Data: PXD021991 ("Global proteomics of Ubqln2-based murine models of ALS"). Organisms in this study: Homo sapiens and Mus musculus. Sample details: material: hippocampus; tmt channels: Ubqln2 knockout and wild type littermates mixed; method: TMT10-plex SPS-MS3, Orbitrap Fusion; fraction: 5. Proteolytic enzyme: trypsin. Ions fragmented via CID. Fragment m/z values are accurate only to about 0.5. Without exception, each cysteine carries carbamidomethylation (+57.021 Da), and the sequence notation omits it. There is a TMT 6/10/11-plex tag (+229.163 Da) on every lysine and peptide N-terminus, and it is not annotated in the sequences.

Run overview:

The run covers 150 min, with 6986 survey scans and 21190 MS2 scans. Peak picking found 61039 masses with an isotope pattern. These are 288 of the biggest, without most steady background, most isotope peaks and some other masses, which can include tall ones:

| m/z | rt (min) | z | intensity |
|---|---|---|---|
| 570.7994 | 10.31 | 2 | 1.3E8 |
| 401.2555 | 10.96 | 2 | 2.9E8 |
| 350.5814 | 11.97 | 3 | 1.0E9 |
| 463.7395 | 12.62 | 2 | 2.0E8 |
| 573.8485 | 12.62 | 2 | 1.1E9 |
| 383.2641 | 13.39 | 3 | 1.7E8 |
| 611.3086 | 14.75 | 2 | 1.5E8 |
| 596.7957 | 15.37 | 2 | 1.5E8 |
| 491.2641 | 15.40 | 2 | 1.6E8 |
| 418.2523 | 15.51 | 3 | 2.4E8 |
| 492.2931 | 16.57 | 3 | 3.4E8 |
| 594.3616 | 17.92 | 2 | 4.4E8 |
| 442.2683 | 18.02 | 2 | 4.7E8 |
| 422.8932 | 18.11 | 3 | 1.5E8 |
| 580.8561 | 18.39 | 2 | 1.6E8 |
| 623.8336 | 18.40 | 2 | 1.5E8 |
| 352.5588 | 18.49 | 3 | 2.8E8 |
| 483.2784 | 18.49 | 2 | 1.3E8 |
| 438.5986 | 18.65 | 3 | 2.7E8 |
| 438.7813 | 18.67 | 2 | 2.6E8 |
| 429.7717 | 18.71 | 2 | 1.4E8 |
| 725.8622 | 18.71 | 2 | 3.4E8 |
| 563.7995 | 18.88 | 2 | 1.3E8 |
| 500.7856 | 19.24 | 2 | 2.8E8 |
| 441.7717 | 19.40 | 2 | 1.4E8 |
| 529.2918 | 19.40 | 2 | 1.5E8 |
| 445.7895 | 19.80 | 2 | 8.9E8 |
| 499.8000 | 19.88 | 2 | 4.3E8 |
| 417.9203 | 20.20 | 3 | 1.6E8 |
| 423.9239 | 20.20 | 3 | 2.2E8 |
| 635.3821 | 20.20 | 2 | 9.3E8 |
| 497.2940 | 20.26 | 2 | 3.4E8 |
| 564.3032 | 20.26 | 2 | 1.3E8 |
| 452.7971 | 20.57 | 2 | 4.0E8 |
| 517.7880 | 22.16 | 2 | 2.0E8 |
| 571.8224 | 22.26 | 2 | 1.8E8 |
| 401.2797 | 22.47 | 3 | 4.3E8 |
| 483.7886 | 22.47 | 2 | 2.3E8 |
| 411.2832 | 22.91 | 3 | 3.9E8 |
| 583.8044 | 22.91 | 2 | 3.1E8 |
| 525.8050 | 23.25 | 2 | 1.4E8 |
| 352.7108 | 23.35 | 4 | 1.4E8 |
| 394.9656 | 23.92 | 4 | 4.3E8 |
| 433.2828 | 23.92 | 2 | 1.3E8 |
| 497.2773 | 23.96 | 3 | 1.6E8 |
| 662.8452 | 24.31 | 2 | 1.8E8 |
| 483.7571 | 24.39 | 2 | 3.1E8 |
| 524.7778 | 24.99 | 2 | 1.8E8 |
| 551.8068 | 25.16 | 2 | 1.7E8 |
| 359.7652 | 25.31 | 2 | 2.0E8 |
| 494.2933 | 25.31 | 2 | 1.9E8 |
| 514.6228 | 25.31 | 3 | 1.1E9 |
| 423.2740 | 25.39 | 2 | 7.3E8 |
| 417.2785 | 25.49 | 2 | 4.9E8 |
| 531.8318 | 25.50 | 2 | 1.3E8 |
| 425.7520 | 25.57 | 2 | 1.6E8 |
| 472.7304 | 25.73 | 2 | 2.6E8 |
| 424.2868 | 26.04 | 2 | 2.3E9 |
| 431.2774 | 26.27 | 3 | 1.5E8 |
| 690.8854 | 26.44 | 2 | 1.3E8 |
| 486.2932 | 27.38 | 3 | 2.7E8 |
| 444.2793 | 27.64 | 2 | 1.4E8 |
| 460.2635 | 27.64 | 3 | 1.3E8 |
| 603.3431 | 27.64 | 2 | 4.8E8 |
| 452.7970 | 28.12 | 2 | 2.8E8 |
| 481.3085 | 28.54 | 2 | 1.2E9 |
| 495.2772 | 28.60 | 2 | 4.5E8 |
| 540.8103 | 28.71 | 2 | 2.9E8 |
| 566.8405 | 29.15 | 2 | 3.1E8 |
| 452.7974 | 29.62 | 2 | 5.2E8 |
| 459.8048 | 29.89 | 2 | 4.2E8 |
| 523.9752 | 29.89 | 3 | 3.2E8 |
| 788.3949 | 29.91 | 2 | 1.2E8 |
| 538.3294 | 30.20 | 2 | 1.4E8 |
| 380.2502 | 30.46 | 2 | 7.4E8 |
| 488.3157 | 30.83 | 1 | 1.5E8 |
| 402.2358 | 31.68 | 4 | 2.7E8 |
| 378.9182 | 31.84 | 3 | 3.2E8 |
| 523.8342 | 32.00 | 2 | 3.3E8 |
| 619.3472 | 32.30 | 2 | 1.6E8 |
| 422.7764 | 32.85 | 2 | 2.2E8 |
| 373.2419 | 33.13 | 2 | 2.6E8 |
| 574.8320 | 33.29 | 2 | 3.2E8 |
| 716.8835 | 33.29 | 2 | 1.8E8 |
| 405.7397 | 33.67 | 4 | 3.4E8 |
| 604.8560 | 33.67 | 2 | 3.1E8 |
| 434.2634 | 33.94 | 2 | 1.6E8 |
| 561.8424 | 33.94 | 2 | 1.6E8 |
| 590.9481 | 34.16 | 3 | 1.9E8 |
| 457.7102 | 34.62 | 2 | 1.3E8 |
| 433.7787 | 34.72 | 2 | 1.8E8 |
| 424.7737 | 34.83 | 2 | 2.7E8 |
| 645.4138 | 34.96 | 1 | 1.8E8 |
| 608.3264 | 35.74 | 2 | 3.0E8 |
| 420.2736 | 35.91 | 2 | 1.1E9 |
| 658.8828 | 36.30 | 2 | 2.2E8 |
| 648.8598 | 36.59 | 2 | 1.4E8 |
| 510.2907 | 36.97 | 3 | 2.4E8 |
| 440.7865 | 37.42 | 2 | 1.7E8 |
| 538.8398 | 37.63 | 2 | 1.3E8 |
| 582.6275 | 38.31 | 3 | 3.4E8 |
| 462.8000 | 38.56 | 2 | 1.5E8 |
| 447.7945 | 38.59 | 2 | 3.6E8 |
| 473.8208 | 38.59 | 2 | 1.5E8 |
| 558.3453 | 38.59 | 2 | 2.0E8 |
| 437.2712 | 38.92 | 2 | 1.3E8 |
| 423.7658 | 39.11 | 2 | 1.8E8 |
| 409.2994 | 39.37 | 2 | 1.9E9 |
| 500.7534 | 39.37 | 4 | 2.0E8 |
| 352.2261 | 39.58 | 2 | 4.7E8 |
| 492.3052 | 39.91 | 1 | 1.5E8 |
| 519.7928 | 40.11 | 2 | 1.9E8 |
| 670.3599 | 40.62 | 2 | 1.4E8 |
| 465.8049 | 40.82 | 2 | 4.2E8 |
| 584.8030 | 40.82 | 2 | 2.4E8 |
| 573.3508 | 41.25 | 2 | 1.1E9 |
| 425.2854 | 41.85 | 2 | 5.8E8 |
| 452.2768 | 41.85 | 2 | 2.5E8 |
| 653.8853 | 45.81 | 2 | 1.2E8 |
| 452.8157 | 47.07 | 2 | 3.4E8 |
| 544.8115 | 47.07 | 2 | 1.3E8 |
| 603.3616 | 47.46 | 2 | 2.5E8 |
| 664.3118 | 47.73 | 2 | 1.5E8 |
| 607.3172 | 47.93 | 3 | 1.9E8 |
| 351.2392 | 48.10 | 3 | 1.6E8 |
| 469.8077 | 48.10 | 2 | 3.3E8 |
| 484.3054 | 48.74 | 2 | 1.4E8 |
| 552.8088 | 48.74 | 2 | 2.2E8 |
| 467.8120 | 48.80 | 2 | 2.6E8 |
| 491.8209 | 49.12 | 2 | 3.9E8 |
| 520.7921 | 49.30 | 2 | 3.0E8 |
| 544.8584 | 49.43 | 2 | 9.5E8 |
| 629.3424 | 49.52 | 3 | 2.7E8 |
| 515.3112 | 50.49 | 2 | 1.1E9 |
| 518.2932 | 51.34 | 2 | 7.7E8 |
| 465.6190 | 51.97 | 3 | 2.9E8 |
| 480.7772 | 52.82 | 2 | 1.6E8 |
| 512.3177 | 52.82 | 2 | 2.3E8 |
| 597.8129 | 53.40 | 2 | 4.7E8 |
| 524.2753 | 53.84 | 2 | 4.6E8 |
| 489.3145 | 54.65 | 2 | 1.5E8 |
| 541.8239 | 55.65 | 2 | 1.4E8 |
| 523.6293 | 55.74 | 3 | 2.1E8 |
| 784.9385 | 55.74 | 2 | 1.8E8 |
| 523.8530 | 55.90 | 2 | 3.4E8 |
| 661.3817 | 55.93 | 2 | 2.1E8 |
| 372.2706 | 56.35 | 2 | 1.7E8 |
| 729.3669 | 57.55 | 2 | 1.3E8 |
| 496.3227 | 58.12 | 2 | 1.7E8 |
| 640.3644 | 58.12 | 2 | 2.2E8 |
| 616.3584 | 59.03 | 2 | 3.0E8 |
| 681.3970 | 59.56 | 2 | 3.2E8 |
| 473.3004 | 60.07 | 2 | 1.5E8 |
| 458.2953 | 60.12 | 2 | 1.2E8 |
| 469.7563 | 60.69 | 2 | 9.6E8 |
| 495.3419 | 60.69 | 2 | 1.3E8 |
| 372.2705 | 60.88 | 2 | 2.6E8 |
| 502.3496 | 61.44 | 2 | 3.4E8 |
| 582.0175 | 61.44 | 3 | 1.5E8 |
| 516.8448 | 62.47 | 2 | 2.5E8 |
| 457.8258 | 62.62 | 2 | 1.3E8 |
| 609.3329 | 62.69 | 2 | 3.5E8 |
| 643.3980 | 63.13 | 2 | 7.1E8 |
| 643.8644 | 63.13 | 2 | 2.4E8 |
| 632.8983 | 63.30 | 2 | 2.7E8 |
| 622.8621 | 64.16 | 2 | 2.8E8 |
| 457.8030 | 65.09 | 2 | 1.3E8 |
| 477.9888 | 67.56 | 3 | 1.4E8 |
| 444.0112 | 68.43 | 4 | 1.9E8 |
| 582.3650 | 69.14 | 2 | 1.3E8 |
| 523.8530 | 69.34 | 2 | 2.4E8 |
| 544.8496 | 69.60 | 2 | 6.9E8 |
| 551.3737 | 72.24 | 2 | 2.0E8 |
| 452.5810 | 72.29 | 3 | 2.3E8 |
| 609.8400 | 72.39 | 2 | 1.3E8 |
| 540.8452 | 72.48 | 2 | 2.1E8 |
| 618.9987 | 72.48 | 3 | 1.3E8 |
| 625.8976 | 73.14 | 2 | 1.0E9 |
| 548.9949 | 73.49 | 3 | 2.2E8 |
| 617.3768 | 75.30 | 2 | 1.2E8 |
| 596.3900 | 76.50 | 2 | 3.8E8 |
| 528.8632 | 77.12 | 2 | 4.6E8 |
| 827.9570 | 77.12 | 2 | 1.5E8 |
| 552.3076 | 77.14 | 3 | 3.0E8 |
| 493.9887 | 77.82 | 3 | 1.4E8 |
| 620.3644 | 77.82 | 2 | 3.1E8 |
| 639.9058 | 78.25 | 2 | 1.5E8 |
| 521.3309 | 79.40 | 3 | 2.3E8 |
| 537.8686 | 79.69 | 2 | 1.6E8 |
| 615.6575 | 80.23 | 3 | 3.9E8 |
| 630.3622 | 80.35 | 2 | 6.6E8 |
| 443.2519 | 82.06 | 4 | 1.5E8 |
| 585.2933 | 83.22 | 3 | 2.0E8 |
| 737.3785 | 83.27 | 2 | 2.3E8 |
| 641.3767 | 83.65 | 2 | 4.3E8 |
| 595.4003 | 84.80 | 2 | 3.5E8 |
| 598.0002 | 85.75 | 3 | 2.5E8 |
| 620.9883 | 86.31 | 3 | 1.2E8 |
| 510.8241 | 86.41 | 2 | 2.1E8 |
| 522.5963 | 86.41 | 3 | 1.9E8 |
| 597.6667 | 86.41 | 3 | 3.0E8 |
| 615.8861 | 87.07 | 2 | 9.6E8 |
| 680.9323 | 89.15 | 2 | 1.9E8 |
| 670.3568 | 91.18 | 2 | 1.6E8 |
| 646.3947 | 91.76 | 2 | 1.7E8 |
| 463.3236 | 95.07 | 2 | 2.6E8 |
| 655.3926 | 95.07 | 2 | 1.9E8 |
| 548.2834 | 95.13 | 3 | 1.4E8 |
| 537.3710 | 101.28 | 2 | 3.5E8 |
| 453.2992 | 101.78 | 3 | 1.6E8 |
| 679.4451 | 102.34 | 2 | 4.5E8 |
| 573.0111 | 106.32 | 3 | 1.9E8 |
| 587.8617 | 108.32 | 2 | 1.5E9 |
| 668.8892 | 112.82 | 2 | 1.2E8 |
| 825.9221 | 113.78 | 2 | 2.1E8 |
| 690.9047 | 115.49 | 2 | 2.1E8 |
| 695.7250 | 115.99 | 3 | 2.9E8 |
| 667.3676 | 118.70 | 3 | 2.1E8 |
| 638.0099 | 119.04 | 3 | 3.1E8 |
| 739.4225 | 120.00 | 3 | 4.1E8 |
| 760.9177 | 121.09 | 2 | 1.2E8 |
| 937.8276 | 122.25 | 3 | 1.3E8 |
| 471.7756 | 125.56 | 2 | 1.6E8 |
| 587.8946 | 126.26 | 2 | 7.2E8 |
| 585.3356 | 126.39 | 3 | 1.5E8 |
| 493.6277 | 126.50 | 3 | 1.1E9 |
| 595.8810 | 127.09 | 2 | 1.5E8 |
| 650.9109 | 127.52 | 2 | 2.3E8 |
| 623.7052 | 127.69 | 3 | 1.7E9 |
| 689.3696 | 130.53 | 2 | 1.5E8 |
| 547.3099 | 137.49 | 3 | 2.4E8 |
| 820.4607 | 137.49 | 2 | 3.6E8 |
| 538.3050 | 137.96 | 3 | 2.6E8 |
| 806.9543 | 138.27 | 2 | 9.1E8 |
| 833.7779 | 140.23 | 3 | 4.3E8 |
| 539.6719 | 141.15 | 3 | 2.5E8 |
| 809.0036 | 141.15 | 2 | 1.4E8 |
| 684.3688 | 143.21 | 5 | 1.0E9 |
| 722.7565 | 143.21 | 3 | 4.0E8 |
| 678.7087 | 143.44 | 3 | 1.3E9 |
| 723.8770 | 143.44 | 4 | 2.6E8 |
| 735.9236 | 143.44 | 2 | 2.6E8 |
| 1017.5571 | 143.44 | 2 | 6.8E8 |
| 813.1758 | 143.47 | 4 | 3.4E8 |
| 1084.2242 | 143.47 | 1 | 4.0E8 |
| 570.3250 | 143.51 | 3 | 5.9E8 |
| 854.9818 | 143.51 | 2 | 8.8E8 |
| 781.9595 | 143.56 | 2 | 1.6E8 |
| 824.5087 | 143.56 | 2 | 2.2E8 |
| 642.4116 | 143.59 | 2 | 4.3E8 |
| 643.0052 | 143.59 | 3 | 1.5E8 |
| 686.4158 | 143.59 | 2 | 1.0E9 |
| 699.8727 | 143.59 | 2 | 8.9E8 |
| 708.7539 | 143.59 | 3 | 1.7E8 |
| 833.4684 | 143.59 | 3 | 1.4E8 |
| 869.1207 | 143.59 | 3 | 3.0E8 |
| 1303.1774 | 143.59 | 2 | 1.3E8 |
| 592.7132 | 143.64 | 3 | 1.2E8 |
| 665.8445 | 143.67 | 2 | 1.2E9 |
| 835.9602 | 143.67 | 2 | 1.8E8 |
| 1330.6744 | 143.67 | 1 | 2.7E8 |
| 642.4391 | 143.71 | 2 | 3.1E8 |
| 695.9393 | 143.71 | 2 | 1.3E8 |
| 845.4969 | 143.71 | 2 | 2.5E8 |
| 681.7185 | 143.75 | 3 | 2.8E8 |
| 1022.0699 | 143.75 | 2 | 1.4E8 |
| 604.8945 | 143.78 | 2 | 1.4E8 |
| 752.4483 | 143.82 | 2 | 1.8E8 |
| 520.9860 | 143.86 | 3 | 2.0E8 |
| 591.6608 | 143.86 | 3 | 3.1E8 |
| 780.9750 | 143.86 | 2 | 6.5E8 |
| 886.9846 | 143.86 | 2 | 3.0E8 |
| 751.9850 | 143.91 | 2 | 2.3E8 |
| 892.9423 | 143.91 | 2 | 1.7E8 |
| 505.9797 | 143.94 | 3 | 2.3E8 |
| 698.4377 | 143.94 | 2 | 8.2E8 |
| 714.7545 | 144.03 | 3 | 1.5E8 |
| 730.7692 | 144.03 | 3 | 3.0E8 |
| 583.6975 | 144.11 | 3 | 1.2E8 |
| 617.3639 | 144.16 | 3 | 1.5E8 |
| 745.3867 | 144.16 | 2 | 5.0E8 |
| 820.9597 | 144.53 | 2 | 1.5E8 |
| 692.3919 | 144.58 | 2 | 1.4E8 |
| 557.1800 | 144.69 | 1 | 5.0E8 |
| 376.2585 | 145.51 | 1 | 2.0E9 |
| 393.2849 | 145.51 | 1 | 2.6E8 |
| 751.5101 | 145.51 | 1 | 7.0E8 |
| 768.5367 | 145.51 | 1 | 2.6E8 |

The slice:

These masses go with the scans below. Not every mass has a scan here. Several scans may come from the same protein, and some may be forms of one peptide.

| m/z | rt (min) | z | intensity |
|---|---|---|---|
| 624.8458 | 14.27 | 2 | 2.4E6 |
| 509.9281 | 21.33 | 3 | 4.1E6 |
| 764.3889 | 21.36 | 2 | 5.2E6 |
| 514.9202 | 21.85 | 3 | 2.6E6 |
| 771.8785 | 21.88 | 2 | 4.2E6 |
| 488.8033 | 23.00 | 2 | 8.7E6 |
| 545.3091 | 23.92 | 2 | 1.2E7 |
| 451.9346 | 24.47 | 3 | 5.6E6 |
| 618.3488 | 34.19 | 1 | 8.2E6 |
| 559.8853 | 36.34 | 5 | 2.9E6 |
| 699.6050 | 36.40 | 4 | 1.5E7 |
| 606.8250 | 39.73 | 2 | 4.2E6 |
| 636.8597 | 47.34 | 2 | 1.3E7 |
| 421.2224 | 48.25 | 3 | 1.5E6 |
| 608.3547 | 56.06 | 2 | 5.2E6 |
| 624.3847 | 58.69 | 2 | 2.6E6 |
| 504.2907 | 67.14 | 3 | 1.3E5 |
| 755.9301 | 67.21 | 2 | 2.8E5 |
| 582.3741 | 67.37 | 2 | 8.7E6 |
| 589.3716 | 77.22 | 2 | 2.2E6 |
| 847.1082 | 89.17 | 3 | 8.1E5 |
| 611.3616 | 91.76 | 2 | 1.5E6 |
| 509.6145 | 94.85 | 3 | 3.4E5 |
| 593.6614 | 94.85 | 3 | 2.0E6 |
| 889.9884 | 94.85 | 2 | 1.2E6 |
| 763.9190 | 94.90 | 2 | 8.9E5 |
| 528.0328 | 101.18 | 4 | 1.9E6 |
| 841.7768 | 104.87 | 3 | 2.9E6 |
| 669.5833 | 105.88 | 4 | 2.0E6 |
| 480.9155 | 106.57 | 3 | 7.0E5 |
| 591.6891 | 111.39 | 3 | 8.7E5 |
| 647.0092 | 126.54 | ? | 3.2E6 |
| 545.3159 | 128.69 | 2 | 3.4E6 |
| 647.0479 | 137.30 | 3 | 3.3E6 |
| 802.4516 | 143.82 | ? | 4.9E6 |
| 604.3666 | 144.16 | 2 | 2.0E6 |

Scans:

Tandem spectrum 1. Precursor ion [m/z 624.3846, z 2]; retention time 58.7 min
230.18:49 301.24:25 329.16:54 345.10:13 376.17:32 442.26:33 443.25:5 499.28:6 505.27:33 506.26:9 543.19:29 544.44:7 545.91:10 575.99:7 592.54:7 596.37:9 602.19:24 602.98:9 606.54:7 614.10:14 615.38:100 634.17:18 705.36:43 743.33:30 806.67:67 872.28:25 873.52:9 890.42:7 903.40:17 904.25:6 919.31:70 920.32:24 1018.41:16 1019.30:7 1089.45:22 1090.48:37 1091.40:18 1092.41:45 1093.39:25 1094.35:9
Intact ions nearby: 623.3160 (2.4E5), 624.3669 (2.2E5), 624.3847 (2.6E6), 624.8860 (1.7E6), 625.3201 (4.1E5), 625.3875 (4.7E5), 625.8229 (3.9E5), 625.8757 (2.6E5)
Fragment annotation:
mz,ion
301.24,a1
329.16,b1
376.17,y1
442.26,b2
443.25,b2 M+1
505.27,y2
506.26,y2 M+1
543.19,b3
596.37,b4-H2O
614.10,b4
615.38,p-H2O^2+
634.17,y3
705.36,y4
743.33,b5
806.67,y5
872.28,b6
919.31,y6
920.32,y6 M+1
Potential peptides:
1. VLTAEEK [95%]
2. VITAEEK [5%]
The I/L forms fit the peaks equally well.

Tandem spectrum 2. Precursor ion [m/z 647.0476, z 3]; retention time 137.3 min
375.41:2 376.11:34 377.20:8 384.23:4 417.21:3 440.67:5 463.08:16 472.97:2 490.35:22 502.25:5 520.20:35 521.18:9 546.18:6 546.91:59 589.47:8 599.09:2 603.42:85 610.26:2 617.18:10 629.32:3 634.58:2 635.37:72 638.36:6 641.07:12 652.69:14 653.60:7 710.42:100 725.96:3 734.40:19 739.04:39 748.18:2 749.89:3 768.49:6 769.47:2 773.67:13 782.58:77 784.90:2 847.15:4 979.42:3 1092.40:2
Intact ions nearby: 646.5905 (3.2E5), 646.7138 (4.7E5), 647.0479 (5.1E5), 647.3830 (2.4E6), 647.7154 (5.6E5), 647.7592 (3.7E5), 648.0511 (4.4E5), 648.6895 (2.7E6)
Fragment annotation:
mz,ion
376.11,y1
377.20,y1 M+1
384.23,b5^2+
440.67,b6^2+
463.08,y2
490.35,b7^2+
502.25,y3-H2O
520.20,y3
521.18,y3 M+1
546.91,b8^2+
603.42,b9^2+
617.18,y4-H2O
635.37,y4
641.07,p-H2O^3+
652.69,b10^2+
710.42,b11^2+
734.40,y5
739.04,b12^2+
782.58,b13^2+
979.42,b7
1092.40,b8
Potential peptides:
1. EGHVDLVLLVDGSK [99%]

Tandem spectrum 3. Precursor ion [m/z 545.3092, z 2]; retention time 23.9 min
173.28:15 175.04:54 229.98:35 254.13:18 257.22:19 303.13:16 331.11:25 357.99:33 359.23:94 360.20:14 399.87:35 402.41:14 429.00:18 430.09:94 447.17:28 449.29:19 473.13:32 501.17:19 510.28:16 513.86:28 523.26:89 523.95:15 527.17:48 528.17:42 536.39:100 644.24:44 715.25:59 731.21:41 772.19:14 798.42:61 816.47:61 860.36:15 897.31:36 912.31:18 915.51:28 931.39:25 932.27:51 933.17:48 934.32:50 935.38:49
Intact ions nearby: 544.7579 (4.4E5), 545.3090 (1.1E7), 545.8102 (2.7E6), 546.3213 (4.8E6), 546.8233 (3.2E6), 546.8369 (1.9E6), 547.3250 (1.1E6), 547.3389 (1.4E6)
Fragment annotation:
mz,ion
175.04,y1
257.22,y2-NH3
331.11,a1
359.23,b1
360.20,b1 M+1
430.09,b2
527.17,b3-H2O
536.39,p-H2O^2+
644.24,b4
715.25,b5
731.21,y7
816.47,b6
915.51,b7
Potential peptides:
1. EADVATVR [98%]

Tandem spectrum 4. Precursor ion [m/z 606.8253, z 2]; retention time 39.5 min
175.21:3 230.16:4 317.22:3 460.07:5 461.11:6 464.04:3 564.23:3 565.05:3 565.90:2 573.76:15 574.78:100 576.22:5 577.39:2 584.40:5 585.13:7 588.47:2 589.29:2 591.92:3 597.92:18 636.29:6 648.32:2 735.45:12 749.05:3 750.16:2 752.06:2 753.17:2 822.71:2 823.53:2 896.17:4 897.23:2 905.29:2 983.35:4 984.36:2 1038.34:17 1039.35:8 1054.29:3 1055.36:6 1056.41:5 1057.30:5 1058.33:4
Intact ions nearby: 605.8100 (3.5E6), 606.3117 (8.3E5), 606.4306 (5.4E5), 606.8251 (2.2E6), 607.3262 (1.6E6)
Fragment annotation:
mz,ion
317.22,b1
460.07,y4-H2O
461.11,y4-NH3
464.04,b2
565.05,b3
597.92,p-H2O^2+
636.29,b4
648.32,y6
735.45,b5
905.29,b7-H2O
1038.34,b8
1039.35,b8 M+1
Potential peptides:
1. SFTAVSTDR [99%]

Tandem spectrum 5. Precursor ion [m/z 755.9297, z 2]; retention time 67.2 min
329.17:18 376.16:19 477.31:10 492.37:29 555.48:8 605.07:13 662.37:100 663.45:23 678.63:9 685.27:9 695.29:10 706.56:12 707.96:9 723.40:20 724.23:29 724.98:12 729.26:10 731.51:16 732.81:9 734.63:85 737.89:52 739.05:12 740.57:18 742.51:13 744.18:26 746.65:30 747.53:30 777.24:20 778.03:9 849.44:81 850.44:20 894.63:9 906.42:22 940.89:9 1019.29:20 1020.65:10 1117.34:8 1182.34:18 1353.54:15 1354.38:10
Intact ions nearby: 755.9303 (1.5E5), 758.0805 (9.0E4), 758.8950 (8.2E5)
Fragment annotation:
mz,ion
329.17,b1
376.16,y1
477.31,y2
492.37,b2
605.07,y3 or b3
662.37,y4
663.45,y4 M+1
734.63,b4
746.65,p-H2O^2+
777.24,y5
849.44,b5
850.44,b5 M+1
906.42,y6 or b6
1019.29,y7
1182.34,y8
Potential peptides:
1. VYLEN(deam)GQTK [99%]

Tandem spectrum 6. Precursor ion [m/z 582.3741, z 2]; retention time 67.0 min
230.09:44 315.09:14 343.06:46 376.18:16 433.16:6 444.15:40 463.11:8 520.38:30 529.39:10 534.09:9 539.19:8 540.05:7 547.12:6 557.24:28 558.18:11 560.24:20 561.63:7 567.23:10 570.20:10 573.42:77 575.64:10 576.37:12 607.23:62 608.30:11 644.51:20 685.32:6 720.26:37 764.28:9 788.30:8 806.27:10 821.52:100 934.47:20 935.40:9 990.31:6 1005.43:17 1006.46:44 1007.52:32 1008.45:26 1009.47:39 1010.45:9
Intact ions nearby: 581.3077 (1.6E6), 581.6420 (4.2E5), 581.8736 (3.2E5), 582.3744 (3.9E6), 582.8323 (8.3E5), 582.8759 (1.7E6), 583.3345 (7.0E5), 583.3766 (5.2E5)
Fragment annotation:
mz,ion
315.09,a1
343.06,b1
376.18,y1
444.15,b2
463.11,y2
520.38,y3
529.39,a3
539.19,b3-H2O
557.24,b3
558.18,b3 M+1
573.42,p-H2O^2+
607.23,y4
608.30,y4 M+1
644.51,b4
720.26,y5
788.30,b6
821.52,y6
Potential peptides:
1. LTISGSK [99%]

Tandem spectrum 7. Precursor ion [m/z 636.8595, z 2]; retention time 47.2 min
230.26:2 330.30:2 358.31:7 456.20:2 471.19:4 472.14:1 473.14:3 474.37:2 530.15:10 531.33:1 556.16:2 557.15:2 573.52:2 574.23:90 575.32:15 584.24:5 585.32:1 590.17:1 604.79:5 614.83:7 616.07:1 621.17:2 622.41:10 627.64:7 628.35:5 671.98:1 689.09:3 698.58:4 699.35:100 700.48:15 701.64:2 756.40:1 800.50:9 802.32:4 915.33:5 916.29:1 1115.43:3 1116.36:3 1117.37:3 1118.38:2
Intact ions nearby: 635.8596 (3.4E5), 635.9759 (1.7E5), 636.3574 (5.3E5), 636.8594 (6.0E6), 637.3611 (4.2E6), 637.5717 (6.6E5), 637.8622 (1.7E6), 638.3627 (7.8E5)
Fragment annotation:
mz,ion
456.20,y4-NH3
471.19,b2
472.14,b2 M+1
473.14,y4
556.16,y5-H2O
574.23,y5
575.32,y5 M+1
584.24,b3
585.32,b3 M+1
689.09,y6
699.35,b4
700.48,b4 M+1
800.50,b5
802.32,y7
915.33,y8
916.29,y8 M+1
Potential peptides:
1. QLLDTPNSR [99%]

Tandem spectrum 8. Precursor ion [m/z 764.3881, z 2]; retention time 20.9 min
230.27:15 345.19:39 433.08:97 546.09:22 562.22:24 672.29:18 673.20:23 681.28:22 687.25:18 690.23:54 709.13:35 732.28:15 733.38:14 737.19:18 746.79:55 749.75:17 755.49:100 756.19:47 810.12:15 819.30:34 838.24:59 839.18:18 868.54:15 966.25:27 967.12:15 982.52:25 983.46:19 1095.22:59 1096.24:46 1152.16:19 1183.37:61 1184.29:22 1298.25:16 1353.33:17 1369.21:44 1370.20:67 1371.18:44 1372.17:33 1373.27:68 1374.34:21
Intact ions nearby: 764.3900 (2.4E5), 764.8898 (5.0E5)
Fragment annotation:
mz,ion
433.08,y2
546.09,b3
562.22,y3
672.29,y4-H2O
673.20,y4-NH3
690.23,y4
709.13,b4
755.49,p-H2O^2+
756.19,p-NH3^2+
819.30,y5
838.24,b5
839.18,b5 M+1
966.25,b6
967.12,b6 M+1
982.52,y6
983.46,y6 M+1
1095.22,b7
1183.37,y8
1184.29,y8 M+1
Potential peptides:
1. DSNYEQEGK [99%]

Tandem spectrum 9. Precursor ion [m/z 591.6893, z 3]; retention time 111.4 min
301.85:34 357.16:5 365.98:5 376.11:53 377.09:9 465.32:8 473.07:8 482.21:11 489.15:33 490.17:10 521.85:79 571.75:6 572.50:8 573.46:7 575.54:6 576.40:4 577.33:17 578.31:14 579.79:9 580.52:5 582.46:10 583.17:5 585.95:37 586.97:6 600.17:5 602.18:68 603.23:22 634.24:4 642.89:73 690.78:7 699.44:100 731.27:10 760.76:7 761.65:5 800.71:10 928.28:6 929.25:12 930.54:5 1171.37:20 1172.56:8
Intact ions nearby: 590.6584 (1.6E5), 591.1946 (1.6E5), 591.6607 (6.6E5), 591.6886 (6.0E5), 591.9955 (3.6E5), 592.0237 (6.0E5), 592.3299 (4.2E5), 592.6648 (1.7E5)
Fragment annotation:
mz,ion
301.85,y3^2+
365.98,y4^2+
376.11,y1
377.09,y1 M+1
489.15,y2
490.17,y2 M+1
521.85,b7^2+
577.33,b8-H2O^2+
583.17,b3-NH3
600.17,b3
602.18,y3
603.23,y3 M+1
642.89,b9^2+
699.44,b10^2+
731.27,y4
928.28,b6
1171.37,b8
1172.56,b8 M+1
Potential peptides:
1. QELVTQNELLK [99%]

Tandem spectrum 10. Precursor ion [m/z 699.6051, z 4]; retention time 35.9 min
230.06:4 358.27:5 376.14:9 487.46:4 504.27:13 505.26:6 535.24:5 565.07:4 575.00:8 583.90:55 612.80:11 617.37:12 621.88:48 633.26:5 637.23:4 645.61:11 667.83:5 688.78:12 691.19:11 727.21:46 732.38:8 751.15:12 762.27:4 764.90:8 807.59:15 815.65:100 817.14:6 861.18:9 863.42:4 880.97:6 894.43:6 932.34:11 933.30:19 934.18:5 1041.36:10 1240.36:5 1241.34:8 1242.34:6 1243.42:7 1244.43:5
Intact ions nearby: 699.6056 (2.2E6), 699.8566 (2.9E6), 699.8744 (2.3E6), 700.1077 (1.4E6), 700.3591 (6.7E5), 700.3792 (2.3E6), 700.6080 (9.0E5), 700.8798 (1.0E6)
Fragment annotation:
mz,ion
376.14,y1
504.27,y2
535.24,y7^2+
583.90,y8^2+
617.37,y3
633.26,b4
645.61,b16^3+
688.78,b17^3+
727.21,b18^3+
732.38,y4
751.15,b12^2+
764.90,b19^3+
807.59,b20^3+
815.65,b13^2+
861.18,y5
894.43,y13-H2O^2+
932.34,y6 or b15^2+
933.30,b7
934.18,b7 M+1
1243.42,b10
1244.43,b10 M+1
Potential peptides:
1. TQSSGQDGRPQEEPHAEDLQK [99%]

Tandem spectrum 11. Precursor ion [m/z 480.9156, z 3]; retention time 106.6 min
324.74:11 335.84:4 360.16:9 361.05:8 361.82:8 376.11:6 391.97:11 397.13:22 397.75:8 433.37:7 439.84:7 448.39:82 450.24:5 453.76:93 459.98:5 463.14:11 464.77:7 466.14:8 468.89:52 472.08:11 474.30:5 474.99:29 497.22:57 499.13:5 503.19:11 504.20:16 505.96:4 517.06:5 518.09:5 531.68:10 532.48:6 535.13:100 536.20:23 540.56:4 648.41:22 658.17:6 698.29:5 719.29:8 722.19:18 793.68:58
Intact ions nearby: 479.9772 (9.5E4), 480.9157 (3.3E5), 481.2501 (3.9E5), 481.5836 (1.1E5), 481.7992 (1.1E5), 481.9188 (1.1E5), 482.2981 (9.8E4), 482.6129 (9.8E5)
Fragment annotation:
mz,ion
324.74,y5^2+
360.16,y6^2+
397.13,b5^2+
448.39,y3
453.76,b6^2+
474.99,p-H2O^3+
497.22,b7^2+
531.68,b8-H2O^2+
535.13,y4
536.20,y4 M+1
648.41,y5
719.29,y6
722.19,b4
Potential peptides:
1. ESFEAISSWR [99%]

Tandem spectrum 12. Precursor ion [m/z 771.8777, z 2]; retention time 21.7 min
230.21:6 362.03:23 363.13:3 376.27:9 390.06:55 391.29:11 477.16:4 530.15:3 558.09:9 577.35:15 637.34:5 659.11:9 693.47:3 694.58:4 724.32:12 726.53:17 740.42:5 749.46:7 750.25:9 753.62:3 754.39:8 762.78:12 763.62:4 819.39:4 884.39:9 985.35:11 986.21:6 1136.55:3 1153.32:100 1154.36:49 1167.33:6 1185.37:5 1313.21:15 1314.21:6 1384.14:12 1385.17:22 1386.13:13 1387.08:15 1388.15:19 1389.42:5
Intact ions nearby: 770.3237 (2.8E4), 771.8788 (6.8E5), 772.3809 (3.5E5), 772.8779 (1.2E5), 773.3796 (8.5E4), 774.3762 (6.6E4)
Fragment annotation:
mz,ion
362.03,a1
376.27,y1
390.06,b1
477.16,y2
530.15,a3
558.09,b3
577.35,y8^2+
637.34,y3
659.11,b4
724.32,y4
762.78,p-H2O^2+
819.39,b5
884.39,y5
985.35,y6
986.21,y6 M+1
1136.55,y8-NH3
1153.32,y8
1154.36,y8 M+1
1167.33,b8
Potential peptides:
1. CPATCSCTK [99%]

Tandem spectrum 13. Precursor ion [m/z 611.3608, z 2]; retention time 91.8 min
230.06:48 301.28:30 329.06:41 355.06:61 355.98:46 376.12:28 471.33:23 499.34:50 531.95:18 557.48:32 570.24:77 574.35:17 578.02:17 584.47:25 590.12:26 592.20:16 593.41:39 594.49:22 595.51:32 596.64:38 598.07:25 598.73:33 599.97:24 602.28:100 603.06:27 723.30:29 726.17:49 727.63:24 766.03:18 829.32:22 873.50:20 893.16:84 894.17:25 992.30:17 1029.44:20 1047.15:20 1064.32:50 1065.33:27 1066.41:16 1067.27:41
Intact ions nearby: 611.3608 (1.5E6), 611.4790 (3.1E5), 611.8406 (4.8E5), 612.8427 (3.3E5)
Fragment annotation:
mz,ion
301.28,a1
329.06,b1
471.33,a3
499.34,b3
598.07,b4
602.28,p-H2O^2+
723.30,y6
726.17,b5
873.50,b6
893.16,y8
894.17,y8 M+1
1029.44,b8-H2O
Potential peptides:
1. VGLVQFSSR [98%]

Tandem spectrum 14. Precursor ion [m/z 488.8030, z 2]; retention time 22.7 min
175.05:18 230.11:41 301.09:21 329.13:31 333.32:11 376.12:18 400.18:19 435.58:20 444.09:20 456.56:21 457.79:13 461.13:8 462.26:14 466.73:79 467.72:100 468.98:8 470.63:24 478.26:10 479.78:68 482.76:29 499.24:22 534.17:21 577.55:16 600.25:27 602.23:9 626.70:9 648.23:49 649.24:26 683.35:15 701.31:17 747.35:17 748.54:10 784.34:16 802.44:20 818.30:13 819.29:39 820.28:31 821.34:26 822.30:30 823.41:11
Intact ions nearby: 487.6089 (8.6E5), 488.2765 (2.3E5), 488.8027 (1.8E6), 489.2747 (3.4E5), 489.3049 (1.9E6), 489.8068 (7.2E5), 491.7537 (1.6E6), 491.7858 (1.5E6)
Fragment annotation:
mz,ion
175.05,y1
301.09,a1
329.13,b1
400.18,b2
461.13,y4-NH3
478.26,y4
479.78,p-H2O^2+
499.24,b3
600.25,b4
648.23,y6
649.24,y6 M+1
683.35,b5-H2O
701.31,b5
784.34,b6-H2O
802.44,b6
Potential peptides:
1. VAVTTTR [99%]

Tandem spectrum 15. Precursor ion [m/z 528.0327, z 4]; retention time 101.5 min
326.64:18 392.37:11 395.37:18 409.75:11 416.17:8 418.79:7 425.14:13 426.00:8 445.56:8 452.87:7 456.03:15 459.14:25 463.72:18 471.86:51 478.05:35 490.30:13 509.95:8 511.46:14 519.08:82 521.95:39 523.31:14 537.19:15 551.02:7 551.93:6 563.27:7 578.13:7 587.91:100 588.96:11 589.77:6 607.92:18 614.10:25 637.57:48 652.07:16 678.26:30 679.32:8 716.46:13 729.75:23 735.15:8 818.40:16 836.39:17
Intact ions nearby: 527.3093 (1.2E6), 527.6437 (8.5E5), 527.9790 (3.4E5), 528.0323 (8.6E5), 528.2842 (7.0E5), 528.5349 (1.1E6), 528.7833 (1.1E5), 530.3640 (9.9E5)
Fragment annotation:
mz,ion
326.64,y6^2+
392.37,y10^3+
395.37,y7^2+
416.17,b2
456.03,y4
463.72,y8^2+
478.05,y13^3+
519.08,b8^2+ or b12^3+
537.19,y9^2+ or y5-H2O
563.27,b3
587.91,y10^2+
637.57,y11^2+
678.26,b4
679.32,b4 M+1
716.46,y13^2+
729.75,b11^2+
735.15,b5
818.40,b13-H2O^2+ or b6-H2O
836.39,b6
Potential peptides:
1. GEFDGTVTFHHPVLPAR [99%]

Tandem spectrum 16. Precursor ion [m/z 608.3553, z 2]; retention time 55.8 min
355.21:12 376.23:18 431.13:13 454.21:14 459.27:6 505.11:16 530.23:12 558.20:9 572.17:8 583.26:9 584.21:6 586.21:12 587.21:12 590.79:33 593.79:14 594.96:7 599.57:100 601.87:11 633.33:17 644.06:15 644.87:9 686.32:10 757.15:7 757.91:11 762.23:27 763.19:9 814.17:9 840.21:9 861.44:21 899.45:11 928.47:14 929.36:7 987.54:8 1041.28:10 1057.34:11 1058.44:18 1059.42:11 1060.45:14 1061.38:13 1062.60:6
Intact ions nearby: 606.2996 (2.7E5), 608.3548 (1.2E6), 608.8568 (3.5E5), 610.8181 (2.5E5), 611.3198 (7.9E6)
Fragment annotation:
mz,ion
431.13,b2
459.27,y4
530.23,b3
572.17,y5
599.57,p-H2O^2+
686.32,y6
899.45,y8
928.47,b7
929.36,b7 M+1
Potential peptides:
1. SNVNIGNLR [99%]

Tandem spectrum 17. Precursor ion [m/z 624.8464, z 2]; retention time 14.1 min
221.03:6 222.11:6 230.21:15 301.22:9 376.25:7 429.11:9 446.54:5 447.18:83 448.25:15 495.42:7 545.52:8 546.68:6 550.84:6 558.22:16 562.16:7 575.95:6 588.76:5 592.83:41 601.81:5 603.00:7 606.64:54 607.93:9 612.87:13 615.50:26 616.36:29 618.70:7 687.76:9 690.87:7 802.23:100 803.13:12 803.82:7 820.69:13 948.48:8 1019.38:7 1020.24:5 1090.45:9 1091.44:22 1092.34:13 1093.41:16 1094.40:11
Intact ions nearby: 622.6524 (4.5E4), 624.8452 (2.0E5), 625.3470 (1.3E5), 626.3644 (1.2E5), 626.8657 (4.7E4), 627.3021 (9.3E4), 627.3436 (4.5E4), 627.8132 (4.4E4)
Fragment annotation:
mz,ion
301.22,b1
376.25,y1
429.11,b2
447.18,y2
448.25,y2 M+1
558.22,b3
562.16,y3
802.23,b5
803.13,b5 M+1
948.48,y6
Potential peptides:
1. AQEEDAK [98%]

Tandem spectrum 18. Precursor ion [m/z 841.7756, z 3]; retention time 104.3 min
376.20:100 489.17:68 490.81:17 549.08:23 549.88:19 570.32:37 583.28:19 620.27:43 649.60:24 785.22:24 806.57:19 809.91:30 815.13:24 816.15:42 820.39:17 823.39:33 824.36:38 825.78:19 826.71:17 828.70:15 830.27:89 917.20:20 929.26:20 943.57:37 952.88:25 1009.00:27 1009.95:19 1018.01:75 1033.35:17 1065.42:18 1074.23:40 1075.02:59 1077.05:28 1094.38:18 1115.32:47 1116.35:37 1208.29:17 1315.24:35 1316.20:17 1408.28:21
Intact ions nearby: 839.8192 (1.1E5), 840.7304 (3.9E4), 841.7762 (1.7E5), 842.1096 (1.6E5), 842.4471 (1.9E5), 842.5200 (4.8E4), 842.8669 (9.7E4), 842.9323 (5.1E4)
Fragment annotation:
mz,ion
376.20,y1
489.17,y2
549.08,b10-H2O^2+
570.32,b4
620.27,y3
785.22,b6
816.15,b15^2+
917.20,b17^2+
929.26,b8
943.57,b18-H2O^2+
952.88,b18^2+
1009.00,b19-H2O^2+
1018.01,b19^2+
1065.42,b20-H2O^2+
1074.23,b20^2+
1094.38,y8
1115.32,b10
1116.35,b10 M+1
1208.29,y9
1408.28,y11
Potential peptides:
1. GSPVSQGSSVSLNSNDSAMLK [90%]

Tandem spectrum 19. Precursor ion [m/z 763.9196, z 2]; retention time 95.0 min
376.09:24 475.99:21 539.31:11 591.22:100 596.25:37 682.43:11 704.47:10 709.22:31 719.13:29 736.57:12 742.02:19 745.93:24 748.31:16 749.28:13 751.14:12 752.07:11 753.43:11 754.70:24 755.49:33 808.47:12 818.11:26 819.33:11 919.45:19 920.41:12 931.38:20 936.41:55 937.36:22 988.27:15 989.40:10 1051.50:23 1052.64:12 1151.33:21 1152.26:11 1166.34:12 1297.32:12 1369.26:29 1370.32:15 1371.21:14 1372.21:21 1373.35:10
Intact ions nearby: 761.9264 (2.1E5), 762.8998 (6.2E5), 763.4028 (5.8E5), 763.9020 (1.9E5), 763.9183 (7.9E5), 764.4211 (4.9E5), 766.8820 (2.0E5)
Fragment annotation:
mz,ion
376.09,y1
475.99,b2
539.31,y2
591.22,b3
596.25,y3
709.22,y4
719.13,b4
754.70,p-H2O^2+
808.47,y5
818.11,b5
919.45,y6-NH3
920.41,y6-NH3 M+1
931.38,b6
936.41,y6
937.36,y6 M+1
988.27,b7
989.40,b7 M+1
1051.50,y7
1052.64,y7 M+1
1151.33,b8
1152.26,b8 M+1
1166.34,y8
Potential peptides:
1. MDN(deam)QVLGYK [95%]

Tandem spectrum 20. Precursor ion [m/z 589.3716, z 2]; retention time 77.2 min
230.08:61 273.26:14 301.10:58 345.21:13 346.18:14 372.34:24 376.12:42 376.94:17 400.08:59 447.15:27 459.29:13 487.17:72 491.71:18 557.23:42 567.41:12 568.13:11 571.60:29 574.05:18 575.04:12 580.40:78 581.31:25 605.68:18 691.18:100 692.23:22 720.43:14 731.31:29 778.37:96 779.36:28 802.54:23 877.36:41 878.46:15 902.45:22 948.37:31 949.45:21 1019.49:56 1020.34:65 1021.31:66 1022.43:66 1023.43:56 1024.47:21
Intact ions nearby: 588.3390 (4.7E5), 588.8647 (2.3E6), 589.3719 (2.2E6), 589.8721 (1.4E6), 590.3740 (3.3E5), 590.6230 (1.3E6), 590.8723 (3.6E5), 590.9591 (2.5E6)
Fragment annotation:
mz,ion
301.10,b1
346.18,y4^2+
376.12,y1
400.08,b2
447.15,y2
459.29,a3
487.17,b3
580.40,p-H2O^2+
691.18,y4
692.23,y4 M+1
731.31,b5
778.37,y5
779.36,y5 M+1
877.36,y6
878.46,y6 M+1
Potential peptides:
1. AVSPFAK [95%]

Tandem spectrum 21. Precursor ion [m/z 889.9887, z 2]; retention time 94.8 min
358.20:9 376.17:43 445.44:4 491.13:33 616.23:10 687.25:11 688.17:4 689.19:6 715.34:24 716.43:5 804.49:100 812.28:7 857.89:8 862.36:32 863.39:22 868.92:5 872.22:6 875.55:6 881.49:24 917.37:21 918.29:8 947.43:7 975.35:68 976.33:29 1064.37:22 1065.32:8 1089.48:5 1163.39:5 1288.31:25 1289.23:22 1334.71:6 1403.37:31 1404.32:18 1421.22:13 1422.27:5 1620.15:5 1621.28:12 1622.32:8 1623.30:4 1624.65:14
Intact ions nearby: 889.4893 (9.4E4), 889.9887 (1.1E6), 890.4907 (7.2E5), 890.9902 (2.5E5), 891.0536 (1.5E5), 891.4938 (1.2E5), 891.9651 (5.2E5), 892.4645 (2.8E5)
Fragment annotation:
mz,ion
358.20,b1 or y1-H2O
376.17,y1
491.13,y2
616.23,b4
687.25,a5
689.19,y4-H2O
715.34,b5
716.43,b5 M+1
804.49,y5
862.36,b6
863.39,b6 M+1
917.37,y6
918.29,y6 M+1
947.43,a7
975.35,b7
976.33,b7 M+1
1064.37,y7
1065.32,y7 M+1
1163.39,y8
1288.31,b10
1289.23,b10 M+1
1334.71,y10
1403.37,b11
1404.32,b11 M+1
Potential peptides:
1. QSGNVFLPTDDK [99%]

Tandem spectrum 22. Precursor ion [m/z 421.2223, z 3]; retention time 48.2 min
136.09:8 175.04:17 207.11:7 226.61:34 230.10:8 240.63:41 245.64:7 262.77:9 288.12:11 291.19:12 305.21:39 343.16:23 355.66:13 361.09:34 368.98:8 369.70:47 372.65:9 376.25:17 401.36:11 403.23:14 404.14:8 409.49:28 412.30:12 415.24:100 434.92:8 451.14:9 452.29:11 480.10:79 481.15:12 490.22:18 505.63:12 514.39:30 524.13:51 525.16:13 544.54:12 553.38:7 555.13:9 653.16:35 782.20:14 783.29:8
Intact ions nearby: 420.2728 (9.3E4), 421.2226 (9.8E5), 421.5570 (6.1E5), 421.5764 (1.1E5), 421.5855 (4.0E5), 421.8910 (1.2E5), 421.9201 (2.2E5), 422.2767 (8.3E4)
Fragment annotation:
mz,ion
136.09,imm(Y)
175.04,y1
240.63,b2^2+
262.77,y3^2+
305.21,b3^2+
343.16,b1
361.09,y2
369.70,b4^2+
415.24,p-H2O^3+
451.14,b5^2+ or y6-H2O^2+
452.29,a2
480.10,b2
481.15,b2 M+1
524.13,y3
525.16,y3 M+1
544.54,b6^2+
653.16,y4
782.20,y5
783.29,y5 M+1
Potential peptides:
1. LHEEYWR [99%]

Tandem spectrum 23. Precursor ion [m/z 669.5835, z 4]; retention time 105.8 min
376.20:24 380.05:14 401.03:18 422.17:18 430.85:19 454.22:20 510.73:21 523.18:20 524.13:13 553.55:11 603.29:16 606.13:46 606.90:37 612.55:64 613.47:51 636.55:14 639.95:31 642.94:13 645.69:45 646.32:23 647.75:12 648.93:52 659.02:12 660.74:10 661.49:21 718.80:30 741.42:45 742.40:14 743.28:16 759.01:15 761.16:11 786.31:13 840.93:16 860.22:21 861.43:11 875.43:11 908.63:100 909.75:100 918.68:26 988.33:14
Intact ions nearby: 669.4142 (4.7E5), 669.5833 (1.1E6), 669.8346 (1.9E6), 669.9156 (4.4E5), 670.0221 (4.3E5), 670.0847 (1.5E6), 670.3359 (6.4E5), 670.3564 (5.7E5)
Fragment annotation:
mz,ion
376.20,y1
401.03,b2
523.18,y2
606.13,y13^3+
612.55,b14^3+ or b4
639.95,y14^3+
645.69,b15^3+
741.42,y4
742.40,y4 M+1
840.93,b13-H2O^2+
860.22,y12^2+ or b6
908.63,y13^2+
918.68,b14^2+
Potential peptides:
1. GNPNFTPGEHCEEHVAFFK [99%]

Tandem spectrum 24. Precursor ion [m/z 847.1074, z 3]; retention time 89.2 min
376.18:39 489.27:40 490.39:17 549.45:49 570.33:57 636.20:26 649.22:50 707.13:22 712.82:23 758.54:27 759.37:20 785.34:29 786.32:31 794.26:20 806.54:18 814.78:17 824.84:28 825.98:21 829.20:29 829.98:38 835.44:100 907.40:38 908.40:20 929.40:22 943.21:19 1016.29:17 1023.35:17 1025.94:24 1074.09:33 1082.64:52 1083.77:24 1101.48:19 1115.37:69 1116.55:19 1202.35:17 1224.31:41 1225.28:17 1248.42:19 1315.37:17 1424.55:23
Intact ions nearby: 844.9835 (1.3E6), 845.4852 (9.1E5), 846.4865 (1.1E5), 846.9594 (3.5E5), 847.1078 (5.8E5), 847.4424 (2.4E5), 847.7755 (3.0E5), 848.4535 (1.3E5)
Compared with scan 18, the neutral mass is about 16.00 Da heavier. Shared peaks include scan 18's b4, b6, b8, b10, y1 and y2. Shifted by that mass, divided by the ion's charge: scan 18's b20^2+ to 1082.64, y3 to 636.20, y9 to 1224.31, y11 to 1424.55.
Fragment annotation:
mz,ion
376.18,y1
489.27,y2
490.39,y2 M+1
549.45,b10-H2O^2+
570.33,b4
636.20,y3
649.22,b12-H2O^2+
707.13,y4
712.82,y11^2+
785.34,b6
794.26,y5
929.40,b8
1016.29,b9
1023.35,y7
1025.94,b19^2+ or y18-H2O^2+
1082.64,b20^2+
1115.37,b10
1116.55,b10 M+1
1202.35,b11
1224.31,y9
1225.28,y9 M+1
1315.37,b12
1424.55,y11
Potential peptides:
1. GSPVSQGSSVSLNSNDSAM(ox)LK [99%]

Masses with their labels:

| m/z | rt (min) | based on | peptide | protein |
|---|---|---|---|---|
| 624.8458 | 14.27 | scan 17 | AQEEDAK | Cracd |
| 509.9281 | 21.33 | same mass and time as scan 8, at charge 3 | DSNYEQEGK | Grm7 |
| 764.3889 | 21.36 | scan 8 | DSNYEQEGK | Grm7 |
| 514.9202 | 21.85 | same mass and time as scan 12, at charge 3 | CPATCSCTK | Lgi2 |
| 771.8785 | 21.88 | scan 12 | CPATCSCTK | Lgi2 |
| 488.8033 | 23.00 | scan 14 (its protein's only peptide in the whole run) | VAVTTTR | Ralyl (rests on one peptide) |
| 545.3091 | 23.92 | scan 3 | EADVATVR | Chgb |
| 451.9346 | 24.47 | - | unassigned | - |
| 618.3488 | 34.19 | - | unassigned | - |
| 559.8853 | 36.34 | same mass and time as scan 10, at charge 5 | TQSSGQDGRPQEEPHAEDLQK | Pip5k1c |
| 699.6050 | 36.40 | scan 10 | TQSSGQDGRPQEEPHAEDLQK | Pip5k1c |
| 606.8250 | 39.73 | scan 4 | SFTAVSTDR | Lgi2 |
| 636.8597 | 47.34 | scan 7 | QLLDTPNSR | Grm7 |
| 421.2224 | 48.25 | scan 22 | LHEEYWR | Cracd |
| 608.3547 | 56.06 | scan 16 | SNVNIGNLR | Inpp5f |
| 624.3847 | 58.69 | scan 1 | VLTAEEK | Chgb (or a close relative) |
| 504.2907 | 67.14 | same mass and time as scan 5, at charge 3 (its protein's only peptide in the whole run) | VYLEN(deam)GQTK | Frmpd4 (or a close relative) (rests on one peptide) |
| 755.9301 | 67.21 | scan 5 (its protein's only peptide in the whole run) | VYLEN(deam)GQTK | Frmpd4 (or a close relative) (rests on one peptide) |
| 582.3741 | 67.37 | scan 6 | LTISGSK | Grm7 |
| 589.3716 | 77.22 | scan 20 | AVSPFAK | Inpp5f |
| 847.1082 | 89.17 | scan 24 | GSPVSQGSSVSLNSNDSAM(ox)LK | Sipa1l1 |
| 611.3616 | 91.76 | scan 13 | VGLVQFSSR | Matn4 |
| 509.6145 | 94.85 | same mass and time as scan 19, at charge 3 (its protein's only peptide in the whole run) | MDN(deam)QVLGYK | Dmtn (rests on one peptide) |
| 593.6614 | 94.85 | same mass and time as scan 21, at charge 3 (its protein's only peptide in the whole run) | QSGNVFLPTDDK | Akr1b10 (rests on one peptide) |
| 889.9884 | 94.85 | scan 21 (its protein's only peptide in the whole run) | QSGNVFLPTDDK | Akr1b10 (rests on one peptide) |
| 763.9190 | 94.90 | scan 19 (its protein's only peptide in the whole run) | MDN(deam)QVLGYK | Dmtn (rests on one peptide) |
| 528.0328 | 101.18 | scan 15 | GEFDGTVTFHHPVLPAR | Rmc1 |
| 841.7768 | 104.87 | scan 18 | GSPVSQGSSVSLNSNDSAMLK | Sipa1l1 |
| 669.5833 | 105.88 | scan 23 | GNPNFTPGEHCEEHVAFFK | Rmc1 |
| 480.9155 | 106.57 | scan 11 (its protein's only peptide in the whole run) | ESFEAISSWR | Rab23 (rests on one peptide) |
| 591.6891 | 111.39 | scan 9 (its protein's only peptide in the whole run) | QELVTQNELLK | Tnip1 (rests on one peptide) |
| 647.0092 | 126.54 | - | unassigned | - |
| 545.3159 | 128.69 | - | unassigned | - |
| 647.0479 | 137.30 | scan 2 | EGHVDLVLLVDGSK | Matn4 |
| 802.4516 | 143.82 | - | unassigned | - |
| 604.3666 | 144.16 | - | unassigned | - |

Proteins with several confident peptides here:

- Scans 1 and 3: 2 peptides of Secretogranin-1 (Chgb, P16014). These scans cover residues 320-327 and 647-653 of its 677 residues. 1 of the peptides could also come from a close relative.
- Scans 2 and 13: 2 peptides of Matrilin-4 (Matn4, O89029). These scans cover residues 384-397 and 427-435 of its 624 residues.
- Scans 4 and 12: 2 peptides of Leucine-rich repeat LGI family member 2 (Lgi2, Q8K4Z0). These scans cover residues 33-41 and 517-525 of its 550 residues.
- Scans 6, 7 and 8: 3 peptides of Metabotropic glutamate receptor 7 (Grm7, Q68ED2). These scans cover residues 273-281, 376-382 and 399-407 of its 915 residues.
- Scans 15 and 23: 2 peptides of Regulator of MON1-CCZ1 complex (Rmc1, Q8VC42). These scans cover residues 294-310 and 625-643 of its 657 residues.
- Scans 16 and 20: 2 peptides of Phosphatidylinositide phosphatase SAC2 (Inpp5f, Q8CDA1). These scans cover residues 793-801 and 1067-1073 of its 1132 residues.
- Scans 17 and 22: 2 peptides of Capping protein-inhibiting regulator of actin dynamics (Cracd, Q5PR69). These scans cover residues 223-229 and 455-461 of its 1291 residues.